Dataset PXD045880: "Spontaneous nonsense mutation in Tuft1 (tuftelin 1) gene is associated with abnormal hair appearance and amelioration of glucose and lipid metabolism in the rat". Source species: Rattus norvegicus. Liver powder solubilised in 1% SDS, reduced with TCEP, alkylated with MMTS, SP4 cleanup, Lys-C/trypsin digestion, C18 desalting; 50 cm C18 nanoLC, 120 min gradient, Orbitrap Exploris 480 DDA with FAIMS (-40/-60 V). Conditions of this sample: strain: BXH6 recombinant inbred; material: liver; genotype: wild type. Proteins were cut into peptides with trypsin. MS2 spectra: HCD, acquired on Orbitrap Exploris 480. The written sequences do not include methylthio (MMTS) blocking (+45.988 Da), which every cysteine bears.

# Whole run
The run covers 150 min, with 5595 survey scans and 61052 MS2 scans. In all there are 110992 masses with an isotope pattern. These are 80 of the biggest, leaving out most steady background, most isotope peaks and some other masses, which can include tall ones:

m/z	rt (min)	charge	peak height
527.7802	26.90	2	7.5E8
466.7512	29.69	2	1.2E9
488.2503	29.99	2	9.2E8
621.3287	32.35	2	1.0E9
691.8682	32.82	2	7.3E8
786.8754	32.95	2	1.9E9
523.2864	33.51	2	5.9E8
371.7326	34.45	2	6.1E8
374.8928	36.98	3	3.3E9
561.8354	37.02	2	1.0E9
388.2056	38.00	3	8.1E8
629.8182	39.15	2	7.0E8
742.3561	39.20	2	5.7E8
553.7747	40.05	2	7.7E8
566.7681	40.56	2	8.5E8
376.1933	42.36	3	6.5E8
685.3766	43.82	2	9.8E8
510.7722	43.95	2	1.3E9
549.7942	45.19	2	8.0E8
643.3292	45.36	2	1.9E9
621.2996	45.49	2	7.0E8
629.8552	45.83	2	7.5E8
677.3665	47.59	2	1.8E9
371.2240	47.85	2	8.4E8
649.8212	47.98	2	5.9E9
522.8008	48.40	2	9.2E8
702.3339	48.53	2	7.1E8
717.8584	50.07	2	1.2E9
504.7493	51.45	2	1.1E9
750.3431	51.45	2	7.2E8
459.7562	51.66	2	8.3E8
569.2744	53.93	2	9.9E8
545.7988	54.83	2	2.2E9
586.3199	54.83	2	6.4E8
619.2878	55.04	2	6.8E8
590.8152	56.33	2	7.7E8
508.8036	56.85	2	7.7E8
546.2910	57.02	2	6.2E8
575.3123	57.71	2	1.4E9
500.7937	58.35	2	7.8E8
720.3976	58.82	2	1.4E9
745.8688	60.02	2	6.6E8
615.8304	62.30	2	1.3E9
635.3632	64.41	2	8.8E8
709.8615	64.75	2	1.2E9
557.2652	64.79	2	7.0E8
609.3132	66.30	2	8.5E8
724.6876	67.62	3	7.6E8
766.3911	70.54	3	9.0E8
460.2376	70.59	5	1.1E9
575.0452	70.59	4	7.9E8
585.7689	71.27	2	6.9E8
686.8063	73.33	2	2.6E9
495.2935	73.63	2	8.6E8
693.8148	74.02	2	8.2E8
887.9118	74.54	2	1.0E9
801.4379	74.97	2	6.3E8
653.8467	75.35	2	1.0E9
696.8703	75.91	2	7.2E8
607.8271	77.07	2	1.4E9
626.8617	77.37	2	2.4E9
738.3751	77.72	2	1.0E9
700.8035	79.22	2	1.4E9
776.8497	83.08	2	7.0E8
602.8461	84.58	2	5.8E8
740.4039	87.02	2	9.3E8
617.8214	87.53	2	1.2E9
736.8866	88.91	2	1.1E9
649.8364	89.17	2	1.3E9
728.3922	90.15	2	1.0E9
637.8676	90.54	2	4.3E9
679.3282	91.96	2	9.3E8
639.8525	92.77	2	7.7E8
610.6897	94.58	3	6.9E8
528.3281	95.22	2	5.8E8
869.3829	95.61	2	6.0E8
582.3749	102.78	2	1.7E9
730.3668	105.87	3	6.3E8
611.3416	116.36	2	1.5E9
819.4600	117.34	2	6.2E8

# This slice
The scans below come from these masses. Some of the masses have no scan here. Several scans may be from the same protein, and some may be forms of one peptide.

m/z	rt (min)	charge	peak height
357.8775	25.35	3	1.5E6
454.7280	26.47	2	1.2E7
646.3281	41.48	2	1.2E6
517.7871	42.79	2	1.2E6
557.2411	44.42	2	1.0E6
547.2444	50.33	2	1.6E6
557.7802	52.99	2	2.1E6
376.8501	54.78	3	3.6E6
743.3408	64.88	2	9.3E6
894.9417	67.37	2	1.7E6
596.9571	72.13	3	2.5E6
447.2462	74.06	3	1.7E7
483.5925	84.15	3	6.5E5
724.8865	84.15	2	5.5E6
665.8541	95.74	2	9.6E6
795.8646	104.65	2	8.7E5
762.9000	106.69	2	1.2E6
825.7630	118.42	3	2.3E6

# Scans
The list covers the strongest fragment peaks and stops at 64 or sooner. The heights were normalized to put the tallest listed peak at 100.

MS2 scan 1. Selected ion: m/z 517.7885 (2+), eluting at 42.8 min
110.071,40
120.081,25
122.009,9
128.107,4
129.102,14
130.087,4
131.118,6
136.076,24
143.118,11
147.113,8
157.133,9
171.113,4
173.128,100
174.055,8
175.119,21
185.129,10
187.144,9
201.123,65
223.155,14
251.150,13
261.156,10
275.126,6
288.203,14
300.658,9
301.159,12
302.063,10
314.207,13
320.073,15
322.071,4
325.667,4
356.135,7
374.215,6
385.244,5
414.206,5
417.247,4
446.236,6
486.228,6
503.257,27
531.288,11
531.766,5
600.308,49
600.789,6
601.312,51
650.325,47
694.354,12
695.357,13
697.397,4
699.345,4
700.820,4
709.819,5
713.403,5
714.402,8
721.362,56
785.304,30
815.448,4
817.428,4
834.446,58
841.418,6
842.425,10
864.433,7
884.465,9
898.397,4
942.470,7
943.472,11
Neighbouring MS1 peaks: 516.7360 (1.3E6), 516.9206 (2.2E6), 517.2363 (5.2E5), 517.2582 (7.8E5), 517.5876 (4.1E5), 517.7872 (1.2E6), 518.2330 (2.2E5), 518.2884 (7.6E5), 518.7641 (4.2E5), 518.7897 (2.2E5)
Proposed peptide: TVIAFGGQNK (near certain, 99%)
Peak assignments: 120.081: immonium F, 129.102: y1-H2O+, 130.087: y1-NH3+, 147.113: y1+, 157.133: internal IA-CO, 173.128: a2+, 185.129: internal IA, 201.123: b2+, 261.156: y2+, 314.207: b3+, 325.667: y6++, 385.244: b4+, 446.236: y4+, 486.228: y5-NH3+, 503.257: y5+, 650.325: y6+, 721.362: y7+, 817.428: y8-NH3+, 834.446: y8+

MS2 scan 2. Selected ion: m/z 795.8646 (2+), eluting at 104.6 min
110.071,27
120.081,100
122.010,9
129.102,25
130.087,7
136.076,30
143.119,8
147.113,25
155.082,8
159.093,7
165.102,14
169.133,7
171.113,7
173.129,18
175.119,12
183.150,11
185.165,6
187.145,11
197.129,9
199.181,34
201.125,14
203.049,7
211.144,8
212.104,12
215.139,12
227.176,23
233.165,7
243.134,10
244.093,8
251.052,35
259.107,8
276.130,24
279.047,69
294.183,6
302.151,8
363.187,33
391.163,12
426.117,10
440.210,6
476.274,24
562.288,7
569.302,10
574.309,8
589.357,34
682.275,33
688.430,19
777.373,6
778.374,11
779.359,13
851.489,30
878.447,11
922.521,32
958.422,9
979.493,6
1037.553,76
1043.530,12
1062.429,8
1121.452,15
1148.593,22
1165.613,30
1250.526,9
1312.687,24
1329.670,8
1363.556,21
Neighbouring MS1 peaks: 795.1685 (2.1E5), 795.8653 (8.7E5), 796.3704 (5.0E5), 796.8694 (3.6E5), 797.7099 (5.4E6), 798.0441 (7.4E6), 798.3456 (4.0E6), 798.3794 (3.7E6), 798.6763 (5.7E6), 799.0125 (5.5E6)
Proposed peptide: CEFQDAYVLLSEK (near certain, 99%)
Peak assignments: 120.081: immonium F, 122.010: a1+, 129.102: y1-H2O+, 130.087: y1-NH3+, 136.076: immonium Y, 147.113: y1+, 173.129: internal LS-CO, 199.181: internal LL-CO, 201.125: internal LS, 227.176: internal LL, 244.093: internal QD, 251.052: a2+, 279.047: b2+, 363.187: y3+, 391.163: internal FQD, 426.117: b3+, 476.274: y4+, 574.309: y10-H2O++, 589.357: y5+, 688.430: y6+, 851.489: y7+, 922.521: y8+, 1037.553: y9+, 1148.593: y10-NH3+, 1165.613: y10+, 1312.687: y11+

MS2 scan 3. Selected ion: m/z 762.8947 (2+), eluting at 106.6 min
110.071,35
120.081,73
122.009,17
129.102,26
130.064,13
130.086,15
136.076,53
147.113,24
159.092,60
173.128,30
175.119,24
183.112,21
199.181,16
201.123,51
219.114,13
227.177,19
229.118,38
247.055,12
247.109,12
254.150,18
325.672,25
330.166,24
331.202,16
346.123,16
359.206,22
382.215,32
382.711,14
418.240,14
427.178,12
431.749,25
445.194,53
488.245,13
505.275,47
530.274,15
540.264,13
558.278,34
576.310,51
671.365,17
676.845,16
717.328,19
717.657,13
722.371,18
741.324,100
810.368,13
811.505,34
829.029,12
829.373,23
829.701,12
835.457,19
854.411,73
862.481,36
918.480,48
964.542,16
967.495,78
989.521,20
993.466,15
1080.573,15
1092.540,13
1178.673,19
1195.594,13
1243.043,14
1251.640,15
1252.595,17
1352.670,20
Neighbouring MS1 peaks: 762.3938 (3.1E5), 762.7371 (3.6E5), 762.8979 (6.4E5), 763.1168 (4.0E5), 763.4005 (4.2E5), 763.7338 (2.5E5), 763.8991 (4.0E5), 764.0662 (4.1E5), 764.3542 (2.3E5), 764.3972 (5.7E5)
Proposed peptide: LDTDILLGSTCSLK (very likely, 90%)
Peak assignments: 129.102: y1-H2O+, 130.086: y1-NH3+, 147.113: y1+, 201.123: a2+, 229.118: b2+, 330.166: b3+, 427.178: b4-H2O+, 445.194: b4+, 540.264: b5-H2O+, 558.278: b5+, 671.365: b6+, 741.324: y7+, 854.411: y8+, 967.495: y9+, 1080.573: y10+, 1195.594: y11+

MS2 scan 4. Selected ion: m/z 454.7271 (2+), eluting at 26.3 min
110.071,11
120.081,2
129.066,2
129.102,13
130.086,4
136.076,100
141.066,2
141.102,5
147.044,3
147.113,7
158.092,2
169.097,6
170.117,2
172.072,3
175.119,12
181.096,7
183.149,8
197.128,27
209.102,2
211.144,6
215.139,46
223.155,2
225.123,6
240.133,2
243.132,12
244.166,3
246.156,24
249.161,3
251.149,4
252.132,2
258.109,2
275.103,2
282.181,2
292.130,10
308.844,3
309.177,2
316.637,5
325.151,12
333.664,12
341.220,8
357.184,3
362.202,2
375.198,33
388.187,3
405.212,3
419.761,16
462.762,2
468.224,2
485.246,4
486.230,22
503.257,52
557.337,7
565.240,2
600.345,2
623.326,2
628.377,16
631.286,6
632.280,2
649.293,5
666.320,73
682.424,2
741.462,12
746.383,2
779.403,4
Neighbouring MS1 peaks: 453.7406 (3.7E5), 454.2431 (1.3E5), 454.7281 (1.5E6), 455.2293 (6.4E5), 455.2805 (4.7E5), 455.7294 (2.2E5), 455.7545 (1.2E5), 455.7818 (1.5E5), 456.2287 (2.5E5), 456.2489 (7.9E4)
Proposed peptide: ELYQEAR (near certain, 99%)
Peak assignments: 136.076: immonium Y, 158.092: y1-NH3+, 175.119: y1+, 215.139: a2+, 225.123: b2-H2O+, 243.132: b2+, 246.156: y2+, 252.132: y4++, 258.109: internal QE, 292.130: internal YQ, 325.151: y5-NH3++, 333.664: y5++, 357.184: y3-H2O+, 375.198: y3+, 388.187: b3-H2O+, 405.212: internal LYQ, 485.246: y4-H2O+, 486.230: y4-NH3+, 503.257: y4+, 649.293: y5-NH3+, 666.320: y5+, 779.403: y6+

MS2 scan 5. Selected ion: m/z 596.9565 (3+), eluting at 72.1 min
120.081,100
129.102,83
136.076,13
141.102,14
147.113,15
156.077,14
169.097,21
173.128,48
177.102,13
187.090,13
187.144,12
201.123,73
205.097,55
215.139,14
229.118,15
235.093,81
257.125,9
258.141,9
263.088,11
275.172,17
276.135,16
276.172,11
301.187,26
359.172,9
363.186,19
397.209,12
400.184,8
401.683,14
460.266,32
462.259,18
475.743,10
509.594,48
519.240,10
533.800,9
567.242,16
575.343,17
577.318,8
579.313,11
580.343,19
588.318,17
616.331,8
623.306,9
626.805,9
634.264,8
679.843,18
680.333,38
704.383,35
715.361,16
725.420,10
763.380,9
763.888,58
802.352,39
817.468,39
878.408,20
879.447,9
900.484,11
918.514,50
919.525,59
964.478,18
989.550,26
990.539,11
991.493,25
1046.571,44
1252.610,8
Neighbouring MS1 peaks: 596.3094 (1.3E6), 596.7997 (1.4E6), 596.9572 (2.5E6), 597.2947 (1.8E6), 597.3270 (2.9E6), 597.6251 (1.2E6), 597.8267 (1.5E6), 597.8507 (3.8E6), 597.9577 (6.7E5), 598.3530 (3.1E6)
Proposed peptide: CIPALDSLKPADEDQK (near certain, 99%)
Peak assignments: 129.102: y1-H2O+, 147.113: y1+, 187.090: y3-NH3++, 235.093: a2+, 258.141: y2-NH3+, 263.088: b2+, 275.172: y2+, 397.209: internal PALD, 401.683: y7++, 509.594: y14+++, 519.240: y4+, 623.306: y11++, 626.805: b12-H2O++, 634.264: y5+, 679.843: y12++, 715.361: y13++, 763.888: y14++, 802.352: y7+, 1252.610: b12-H2O+
Probable second peptide in the scan: FGATLEIVTDK/2 at m/z 597.33, with 205.097: b2+, 276.135: b3+, 363.186: y3+, 575.343: y5+, 704.383: y6+, 817.468: y7+, 918.514: y8+, 989.550: y9+, 1046.571: y10+

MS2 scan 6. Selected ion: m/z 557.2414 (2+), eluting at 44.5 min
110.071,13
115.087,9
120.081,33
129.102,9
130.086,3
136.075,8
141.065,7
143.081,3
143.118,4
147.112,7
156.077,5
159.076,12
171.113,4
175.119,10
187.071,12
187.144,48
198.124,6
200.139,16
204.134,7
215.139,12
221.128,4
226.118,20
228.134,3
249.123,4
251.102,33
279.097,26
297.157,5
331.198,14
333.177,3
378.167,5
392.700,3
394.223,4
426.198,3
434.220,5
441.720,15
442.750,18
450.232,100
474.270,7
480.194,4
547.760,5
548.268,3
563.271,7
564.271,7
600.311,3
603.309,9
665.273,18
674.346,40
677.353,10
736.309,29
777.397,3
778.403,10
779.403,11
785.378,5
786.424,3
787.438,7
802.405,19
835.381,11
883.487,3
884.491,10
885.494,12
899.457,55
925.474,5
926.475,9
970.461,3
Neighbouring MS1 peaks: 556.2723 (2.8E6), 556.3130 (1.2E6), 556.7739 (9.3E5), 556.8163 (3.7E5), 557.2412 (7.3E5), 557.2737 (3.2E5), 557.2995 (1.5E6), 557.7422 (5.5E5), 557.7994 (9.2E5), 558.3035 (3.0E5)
Proposed peptide: DYVAGGACPSK (near certain, 99%)
Peak assignments: 129.102: y1-H2O+, 130.086: y1-NH3+, 136.075: immonium Y, 147.112: y1+, 251.102: a2+, 279.097: b2+, 331.198: y3+, 378.167: b3+, 480.194: y4+, 665.273: y7+, 736.309: y8+, 835.381: y9+
Probable second peptide in the scan: TLPQAEALDR/2 at m/z 557.30, with 175.119: y1+, 215.139: b2+, 474.270: y4+, 603.309: y5+, 674.346: y6+, 802.405: y7+, 899.457: y8+

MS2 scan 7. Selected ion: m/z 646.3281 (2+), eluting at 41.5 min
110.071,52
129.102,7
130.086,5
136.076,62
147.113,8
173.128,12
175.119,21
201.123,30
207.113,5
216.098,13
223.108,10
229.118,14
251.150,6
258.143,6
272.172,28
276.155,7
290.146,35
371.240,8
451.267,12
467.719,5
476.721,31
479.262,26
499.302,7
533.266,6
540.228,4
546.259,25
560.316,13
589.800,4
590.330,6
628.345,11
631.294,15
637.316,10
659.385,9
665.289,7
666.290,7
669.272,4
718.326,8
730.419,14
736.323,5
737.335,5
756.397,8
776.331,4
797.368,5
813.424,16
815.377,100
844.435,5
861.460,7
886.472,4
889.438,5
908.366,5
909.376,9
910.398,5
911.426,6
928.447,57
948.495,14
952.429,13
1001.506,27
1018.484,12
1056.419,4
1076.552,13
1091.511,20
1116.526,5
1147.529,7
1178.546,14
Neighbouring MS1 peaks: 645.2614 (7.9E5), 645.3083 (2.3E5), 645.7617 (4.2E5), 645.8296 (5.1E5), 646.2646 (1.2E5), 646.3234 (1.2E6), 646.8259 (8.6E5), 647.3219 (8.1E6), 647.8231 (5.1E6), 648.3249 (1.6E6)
Proposed peptide: SQQSMAVGSLGAR (very likely, 90%)
Peak assignments: 175.119: y1+, 216.098: b2+, 560.316: y6+, 637.316: prec-H2O++, 659.385: y7+, 730.419: y8+, 844.435: y9-NH3+, 861.460: y9+, 948.495: y10+, 1076.552: y11+
Probable second peptide in the scan: DLLHPSPEEEK/2 at m/z 647.32, with 147.113: y1+, 229.118: b2+, 276.155: y2+, 479.262: b4+, 631.294: y5+, 718.326: y6+, 815.377: y7+, 889.438: b8+, 1018.484: b9+, 1147.529: b10+

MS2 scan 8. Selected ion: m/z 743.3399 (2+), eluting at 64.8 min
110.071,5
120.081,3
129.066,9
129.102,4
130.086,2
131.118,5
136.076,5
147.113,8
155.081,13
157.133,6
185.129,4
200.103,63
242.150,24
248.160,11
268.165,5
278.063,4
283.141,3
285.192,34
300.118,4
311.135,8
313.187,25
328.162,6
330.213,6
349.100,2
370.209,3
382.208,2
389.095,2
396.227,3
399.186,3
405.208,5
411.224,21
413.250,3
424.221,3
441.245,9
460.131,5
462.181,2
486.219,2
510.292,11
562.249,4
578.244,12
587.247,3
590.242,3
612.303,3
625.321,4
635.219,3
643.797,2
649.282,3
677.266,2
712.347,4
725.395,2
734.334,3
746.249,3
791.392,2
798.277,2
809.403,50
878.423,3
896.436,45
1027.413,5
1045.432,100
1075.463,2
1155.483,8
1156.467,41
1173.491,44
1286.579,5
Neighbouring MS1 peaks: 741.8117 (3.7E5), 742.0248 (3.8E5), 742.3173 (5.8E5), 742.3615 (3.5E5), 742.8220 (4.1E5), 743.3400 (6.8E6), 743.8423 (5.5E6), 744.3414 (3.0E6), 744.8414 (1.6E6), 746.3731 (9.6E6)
Proposed peptide: AGALQCSPSDVYTK (near certain, 99%)
Peak assignments: 129.066: b2+, 129.102: y1-H2O+, 130.086: y1-NH3+, 136.076: immonium Y, 147.113: y1+, 157.133: internal AL-CO, 185.129: internal AL, 200.103: b3+, 242.150: internal LQ, 248.160: y2+, 278.063: internal QC, 285.192: a4+, 300.118: internal PSD, 313.187: b4+, 370.209: internal GALQ, 399.186: internal PSDV, 405.208: y7++, 411.224: y3+, 413.250: a5+, 424.221: b5-NH3+, 441.245: b5+, 462.181: internal ALQC, 510.292: y4+, 562.249: a6+, 578.244: y10-H2O++, 587.247: y10++, 590.242: b6+, 625.321: y5+, 643.797: y11++, 712.347: y6+, 734.334: prec-H2O++, 791.392: y7-H2O+, 809.403: y7+, 878.423: y8-H2O+, 896.436: y8+, 1027.413: y9-H2O+, 1045.432: y9+, 1075.463: b11+, 1155.483: y10-H2O+, 1156.467: y10-NH3+, 1173.491: y10+, 1286.579: y11+

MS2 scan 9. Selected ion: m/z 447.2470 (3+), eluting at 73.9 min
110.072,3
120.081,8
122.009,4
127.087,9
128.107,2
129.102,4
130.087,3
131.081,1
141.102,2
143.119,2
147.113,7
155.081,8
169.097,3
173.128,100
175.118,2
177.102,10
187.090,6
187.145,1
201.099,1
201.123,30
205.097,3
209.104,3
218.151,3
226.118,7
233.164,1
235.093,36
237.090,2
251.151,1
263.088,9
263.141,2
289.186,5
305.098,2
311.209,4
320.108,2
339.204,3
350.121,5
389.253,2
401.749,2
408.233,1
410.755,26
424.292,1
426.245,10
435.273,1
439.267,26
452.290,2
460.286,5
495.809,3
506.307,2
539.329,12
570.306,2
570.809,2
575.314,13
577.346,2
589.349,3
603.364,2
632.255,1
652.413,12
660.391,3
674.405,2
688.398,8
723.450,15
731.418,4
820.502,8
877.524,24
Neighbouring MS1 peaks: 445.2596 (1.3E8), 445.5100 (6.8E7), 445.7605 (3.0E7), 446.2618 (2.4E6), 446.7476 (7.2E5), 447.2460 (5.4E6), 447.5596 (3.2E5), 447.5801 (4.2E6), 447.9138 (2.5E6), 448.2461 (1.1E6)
Proposed peptide: SLCLGPALIHAAK (near certain, 99%)
Peak assignments: 110.072: immonium H, 127.087: internal GP-CO, 129.102: y1-H2O+, 130.087: y1-NH3+, 141.102: internal PA-CO, 147.113: y1+, 155.081: internal GP, 169.097: internal PA, 173.128: a2+, 201.123: b2+, 209.104: internal HA, 218.151: y2+, 226.118: internal GPA, 235.093: internal LC-CO, 251.151: internal IH, 263.088: internal LC, 289.186: y3+, 320.108: internal CLG, 339.204: internal LGPA, 350.121: b3+, 408.233: y4-H2O+, 410.755: y8++, 426.245: y4+, 435.273: internal ALIH, 439.267: y9++, 495.809: y10++, 539.329: y5+, 570.306: y11++, 570.809: y11++ 13C, 603.364: internal PALIHA, 652.413: y6+, 723.450: y7+, 820.502: y8+, 877.524: y9+

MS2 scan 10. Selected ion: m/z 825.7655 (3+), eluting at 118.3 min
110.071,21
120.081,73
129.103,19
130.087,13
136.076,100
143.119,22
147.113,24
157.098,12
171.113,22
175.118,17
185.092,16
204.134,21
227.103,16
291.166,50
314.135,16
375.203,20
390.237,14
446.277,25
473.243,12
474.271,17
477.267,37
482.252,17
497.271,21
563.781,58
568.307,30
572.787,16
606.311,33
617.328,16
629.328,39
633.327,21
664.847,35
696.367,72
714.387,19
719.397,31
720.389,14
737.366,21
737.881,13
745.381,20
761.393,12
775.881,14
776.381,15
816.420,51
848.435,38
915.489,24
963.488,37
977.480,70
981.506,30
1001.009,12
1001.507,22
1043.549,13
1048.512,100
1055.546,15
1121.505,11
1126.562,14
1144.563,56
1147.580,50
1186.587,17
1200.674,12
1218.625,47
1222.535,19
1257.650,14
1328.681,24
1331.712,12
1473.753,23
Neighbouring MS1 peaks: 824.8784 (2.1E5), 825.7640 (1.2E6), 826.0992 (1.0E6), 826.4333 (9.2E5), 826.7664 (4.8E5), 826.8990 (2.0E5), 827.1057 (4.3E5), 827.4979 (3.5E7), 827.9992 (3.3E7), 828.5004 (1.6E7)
Proposed peptide: SPQLAAQPSTYLAVAEELESVSGK (very likely, 95%)
Peak assignments: 129.103: y1-H2O+, 130.087: y1-NH3+, 136.076: immonium Y, 143.119: internal AV-CO, 147.113: y1+, 157.098: a2+, 171.113: internal AV, 185.092: b2+, 204.134: y2+, 291.166: y3+, 390.237: y4+, 477.267: y5+, 497.271: b5+, 568.307: b6+, 606.311: y6+, 633.327: internal PSTYLA, 696.367: b7+, 719.397: y7+, 848.435: y8+, 963.488: b10-H2O+, 977.480: y9+, 981.506: b10+, 1048.512: y10+, 1126.562: b11-H2O+, 1144.563: b11+, 1147.580: y11+, 1218.625: y12+, 1257.650: b12+, 1328.681: b13+, 1331.712: y13+

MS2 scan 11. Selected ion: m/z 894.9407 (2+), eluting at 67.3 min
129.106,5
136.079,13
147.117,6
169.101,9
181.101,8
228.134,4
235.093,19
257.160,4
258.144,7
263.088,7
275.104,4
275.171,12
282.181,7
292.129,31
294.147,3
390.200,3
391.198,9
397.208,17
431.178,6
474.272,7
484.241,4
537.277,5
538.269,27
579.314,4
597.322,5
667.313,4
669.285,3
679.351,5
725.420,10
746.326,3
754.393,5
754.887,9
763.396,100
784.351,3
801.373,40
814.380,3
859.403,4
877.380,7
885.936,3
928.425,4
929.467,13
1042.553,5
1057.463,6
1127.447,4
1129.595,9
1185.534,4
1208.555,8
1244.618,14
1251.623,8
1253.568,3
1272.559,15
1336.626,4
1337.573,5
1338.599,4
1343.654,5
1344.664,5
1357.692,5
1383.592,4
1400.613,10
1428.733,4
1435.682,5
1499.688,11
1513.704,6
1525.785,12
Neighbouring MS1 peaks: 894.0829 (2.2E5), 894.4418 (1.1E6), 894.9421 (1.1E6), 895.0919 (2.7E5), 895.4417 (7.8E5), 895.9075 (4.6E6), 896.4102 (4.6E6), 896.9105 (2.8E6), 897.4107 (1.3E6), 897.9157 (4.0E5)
Proposed peptide: CIPALDSLKPANEDQK picked at isotope +1 (very likely, 90%)
Peak assignments: 235.093: a2+, 257.160: y2-H2O+, 258.144: y2-NH3+, 263.088: b2+, 275.171: y2+, 282.181: internal IPA, 390.200: y3+, 397.208: internal PALD, 431.178: b4+, 484.241: internal PALDS, 597.322: internal PALDSL, 679.351: y12++, 746.326: b7+, 754.393: y14-H2O++, 754.887: y14-NH3++, 763.396: y14++, 784.351: y7-NH3+, 801.373: y7+, 859.403: b8+, 929.467: y8+, 1042.553: y9+, 1129.595: y10+, 1244.618: y11+, 1251.623: b12-H2O+, 1357.692: y12+, 1428.733: y13+, 1513.704: b14+, 1525.785: y14+

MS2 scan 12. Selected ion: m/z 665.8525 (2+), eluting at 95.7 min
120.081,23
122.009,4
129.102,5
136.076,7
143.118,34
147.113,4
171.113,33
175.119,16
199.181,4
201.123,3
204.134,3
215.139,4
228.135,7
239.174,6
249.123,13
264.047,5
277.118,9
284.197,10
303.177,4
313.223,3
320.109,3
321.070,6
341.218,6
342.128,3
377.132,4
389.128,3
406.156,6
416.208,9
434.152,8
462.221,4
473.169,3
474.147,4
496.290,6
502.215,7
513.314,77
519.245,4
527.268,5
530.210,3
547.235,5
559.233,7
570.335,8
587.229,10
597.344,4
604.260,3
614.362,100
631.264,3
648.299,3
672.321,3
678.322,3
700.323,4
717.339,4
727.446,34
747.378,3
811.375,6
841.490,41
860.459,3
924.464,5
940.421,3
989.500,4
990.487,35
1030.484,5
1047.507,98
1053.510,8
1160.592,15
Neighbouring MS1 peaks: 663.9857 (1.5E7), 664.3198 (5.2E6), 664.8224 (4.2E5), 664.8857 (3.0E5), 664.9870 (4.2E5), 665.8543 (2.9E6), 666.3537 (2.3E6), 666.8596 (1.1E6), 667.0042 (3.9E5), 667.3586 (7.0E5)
Proposed peptide: GLLGCNITPLQR (near certain, 99%)
Peak assignments: 143.118: a2+, 171.113: b2+, 175.119: y1+, 215.139: internal IT, 228.135: internal NI, 264.047: internal CN, 284.197: b3+, 303.177: y2+, 313.223: a4+, 320.109: internal LGC, 321.070: internal GCN, 341.218: b4+, 377.132: internal CNI, 434.152: internal LGCN, 496.290: y4-NH3+, 513.314: y4+, 587.229: b6-NH3+, 604.260: b6+, 614.362: y5+, 700.323: b7-NH3+, 717.339: b7+, 727.446: y6+, 841.490: y7+, 990.487: y8+, 1030.484: y9-NH3+, 1047.507: y9+, 1160.592: y10+

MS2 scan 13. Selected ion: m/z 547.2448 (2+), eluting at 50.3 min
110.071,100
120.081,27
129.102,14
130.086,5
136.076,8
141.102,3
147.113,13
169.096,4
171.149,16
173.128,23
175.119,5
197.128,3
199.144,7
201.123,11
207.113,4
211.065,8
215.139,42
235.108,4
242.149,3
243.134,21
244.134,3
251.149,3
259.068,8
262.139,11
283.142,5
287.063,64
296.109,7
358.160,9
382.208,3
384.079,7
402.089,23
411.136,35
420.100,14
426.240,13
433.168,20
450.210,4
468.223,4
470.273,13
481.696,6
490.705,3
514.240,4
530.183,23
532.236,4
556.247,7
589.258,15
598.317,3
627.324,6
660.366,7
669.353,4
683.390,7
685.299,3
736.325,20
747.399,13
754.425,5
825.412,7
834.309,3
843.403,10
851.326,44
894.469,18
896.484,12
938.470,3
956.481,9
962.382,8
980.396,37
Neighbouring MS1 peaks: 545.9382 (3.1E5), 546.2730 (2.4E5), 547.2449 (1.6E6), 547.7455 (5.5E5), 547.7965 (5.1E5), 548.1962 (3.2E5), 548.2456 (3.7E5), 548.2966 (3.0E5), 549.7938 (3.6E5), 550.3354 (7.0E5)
Proposed peptide: IEDFGVHCK (near certain, 99%)
Peak assignments: 110.071: immonium H, 120.081: immonium F, 129.102: y1-H2O+, 130.086: y1-NH3+, 147.113: y1+, 215.139: a2+, 243.134: b2+, 296.109: y2+, 358.160: b3+, 433.168: y3+, 481.696: y8-H2O++, 490.705: y8++, 532.236: y4+, 589.258: y5+, 736.325: y6+, 962.382: y8-H2O+, 980.396: y8+

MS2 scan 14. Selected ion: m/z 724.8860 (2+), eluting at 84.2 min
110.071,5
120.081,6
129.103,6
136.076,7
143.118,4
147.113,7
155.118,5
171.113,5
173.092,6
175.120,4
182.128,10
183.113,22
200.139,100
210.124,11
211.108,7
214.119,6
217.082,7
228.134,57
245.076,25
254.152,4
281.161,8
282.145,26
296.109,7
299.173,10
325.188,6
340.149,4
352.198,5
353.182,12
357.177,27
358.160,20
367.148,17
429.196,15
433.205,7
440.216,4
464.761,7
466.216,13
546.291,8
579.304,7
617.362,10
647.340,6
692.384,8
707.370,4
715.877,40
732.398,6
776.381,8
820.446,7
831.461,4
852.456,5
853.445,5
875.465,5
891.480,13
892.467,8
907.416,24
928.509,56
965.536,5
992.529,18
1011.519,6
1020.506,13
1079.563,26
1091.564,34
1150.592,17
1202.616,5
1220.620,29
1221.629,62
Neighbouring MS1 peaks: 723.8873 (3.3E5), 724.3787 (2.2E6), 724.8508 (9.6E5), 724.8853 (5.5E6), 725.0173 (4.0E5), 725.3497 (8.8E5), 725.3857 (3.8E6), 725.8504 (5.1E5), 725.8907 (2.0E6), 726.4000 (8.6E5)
Proposed peptide: QVAASTAQLLVACK (near certain, 99%)
Peak assignments: 129.103: y1-H2O+, 143.118: internal VA-CO, 147.113: y1+, 171.113: internal VA, 173.092: internal TA, 200.139: a2+, 210.124: b2-H2O+, 211.108: b2-NH3+, 228.134: b2+, 281.161: b3-H2O+, 282.145: b3-NH3+, 296.109: y2+, 299.173: b3+, 352.198: b4-H2O+, 353.182: b4-NH3+, 367.148: y3+, 440.216: b5-NH3+, 466.216: y4+, 579.304: y5+, 692.384: y6+, 715.877: prec-H2O++, 820.446: y7+, 852.456: b9-H2O+, 853.445: b9-NH3+, 891.480: y8+, 965.536: b10-H2O+, 992.529: y9+, 1079.563: y10+, 1150.592: y11+, 1221.629: y12+

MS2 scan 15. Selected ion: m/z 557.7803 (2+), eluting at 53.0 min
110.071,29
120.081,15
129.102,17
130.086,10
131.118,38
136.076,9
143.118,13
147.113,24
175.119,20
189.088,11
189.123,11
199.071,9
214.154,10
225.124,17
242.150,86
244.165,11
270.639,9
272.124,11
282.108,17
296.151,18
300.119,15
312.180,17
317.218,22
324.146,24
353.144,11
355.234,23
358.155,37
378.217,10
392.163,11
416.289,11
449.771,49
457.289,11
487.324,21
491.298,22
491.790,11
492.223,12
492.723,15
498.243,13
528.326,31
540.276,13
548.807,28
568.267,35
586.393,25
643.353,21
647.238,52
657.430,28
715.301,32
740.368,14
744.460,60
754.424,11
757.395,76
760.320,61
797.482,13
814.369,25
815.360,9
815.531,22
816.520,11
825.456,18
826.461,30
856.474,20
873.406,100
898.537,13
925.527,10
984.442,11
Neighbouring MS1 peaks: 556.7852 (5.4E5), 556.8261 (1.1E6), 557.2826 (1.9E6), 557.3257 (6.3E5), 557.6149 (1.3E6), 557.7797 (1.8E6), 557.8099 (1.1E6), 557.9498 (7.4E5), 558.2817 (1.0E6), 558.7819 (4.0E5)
Proposed peptide: LQLLCGEHR (near certain, 99%)
Peak assignments: 110.071: immonium H, 175.119: y1+, 214.154: a2+, 225.124: b2-NH3+, 242.150: b2+, 312.180: y2+, 355.234: b3+, 492.723: y8-NH3++, 498.243: y4+, 647.238: y5+, 760.320: y6+, 873.406: y7+, 984.442: y8-NH3+
Probable second peptide in the scan: HWPFM(ox)VVNDAGRPK/3 at m/z 557.28, with 147.113: y1+, 244.165: y2+, 324.146: b2+, 457.289: y4+, 528.326: y5+, 568.267: b4+, 643.353: y6+, 715.301: b5+, 757.395: y7+, 814.369: b6+

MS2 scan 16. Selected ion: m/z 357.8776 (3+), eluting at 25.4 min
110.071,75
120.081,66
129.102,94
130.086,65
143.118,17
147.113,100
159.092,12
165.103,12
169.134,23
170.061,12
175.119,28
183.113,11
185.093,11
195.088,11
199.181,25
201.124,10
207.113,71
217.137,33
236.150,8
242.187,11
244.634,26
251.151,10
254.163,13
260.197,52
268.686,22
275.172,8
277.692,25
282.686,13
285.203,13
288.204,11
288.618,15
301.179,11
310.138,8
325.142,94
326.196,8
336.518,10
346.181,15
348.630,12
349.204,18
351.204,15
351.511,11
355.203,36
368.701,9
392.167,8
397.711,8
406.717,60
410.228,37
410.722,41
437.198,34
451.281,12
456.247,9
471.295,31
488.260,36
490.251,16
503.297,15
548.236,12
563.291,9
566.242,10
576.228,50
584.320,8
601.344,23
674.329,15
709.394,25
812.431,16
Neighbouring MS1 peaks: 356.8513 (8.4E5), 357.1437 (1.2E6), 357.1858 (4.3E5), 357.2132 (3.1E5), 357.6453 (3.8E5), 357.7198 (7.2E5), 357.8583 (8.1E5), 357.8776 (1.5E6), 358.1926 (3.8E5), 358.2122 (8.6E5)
Proposed peptide: RKPSLDDLK (near certain, 99%)
Peak assignments: 129.102: y1-H2O+, 130.086: y1-NH3+, 147.113: y1+, 242.187: y2-H2O+, 260.197: y2+, 282.686: b5-H2O++, 285.203: b2+, 349.204: b6++, 397.711: b7-H2O++, 406.717: b7++, 451.281: b4-H2O+, 490.251: y4+, 812.431: b7+

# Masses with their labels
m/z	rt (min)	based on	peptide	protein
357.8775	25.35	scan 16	RKPSLDDLK	Herc4
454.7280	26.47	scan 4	ELYQEAR	Mtx1
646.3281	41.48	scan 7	SQQSMAVGSLGAR	Ptpn9
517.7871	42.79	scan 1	TVIAFGGQNK	Abcb4
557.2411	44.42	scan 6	DYVAGGACPSK	Rdh13
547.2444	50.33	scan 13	IEDFGVHCK	Cops5
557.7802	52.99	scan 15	LQLLCGEHR	Mtx1
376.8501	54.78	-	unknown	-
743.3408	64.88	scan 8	AGALQCSPSDVYTK	Tln1
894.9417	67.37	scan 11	CIPALDSLKPANEDQK picked at isotope +1	Hspd1
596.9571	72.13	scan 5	CIPALDSLKPADEDQK	Hspd1 (or a close relative)
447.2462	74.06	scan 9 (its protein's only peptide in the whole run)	SLCLGPALIHAAK	Sdhc (rests on one peptide)
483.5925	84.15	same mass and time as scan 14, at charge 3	QVAASTAQLLVACK	Tln1
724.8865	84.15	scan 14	QVAASTAQLLVACK	Tln1
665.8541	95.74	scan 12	GLLGCNITPLQR	Psmd9
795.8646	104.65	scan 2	CEFQDAYVLLSEK	Hspd1
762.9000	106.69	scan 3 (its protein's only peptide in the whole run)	LDTDILLGSTCSLK	Pgp (rests on one peptide)
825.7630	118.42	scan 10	SPQLAAQPSTYLAVAEELESVSGK	Rdh13

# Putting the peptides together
- Scans 2, 5 and 11: 3 peptides of 60 kDa heat shock protein, mitochondrial (Hspd1, P63039). These scans cover residues 237-249 and 447-462 of its 573 residues. 1 of the peptides could also come from a close relative.
- Scans 4 and 15: 2 peptides of Metaxin-1 (Mtx1, A0A0G2JU49). These scans cover residues 305-313 and 323-329 of its 472 residues.
- Scans 6 and 10: 2 peptides of Retinol dehydrogenase 13 (Rdh13, A0ABK0LU16). These scans cover residues 41-51 and 281-304 of its 352 residues.
- Scans 8 and 14: 2 peptides of Talin 1 (Tln1, G3V852). These scans cover residues 1983-1996 and 2479-2492 of its 2590 residues.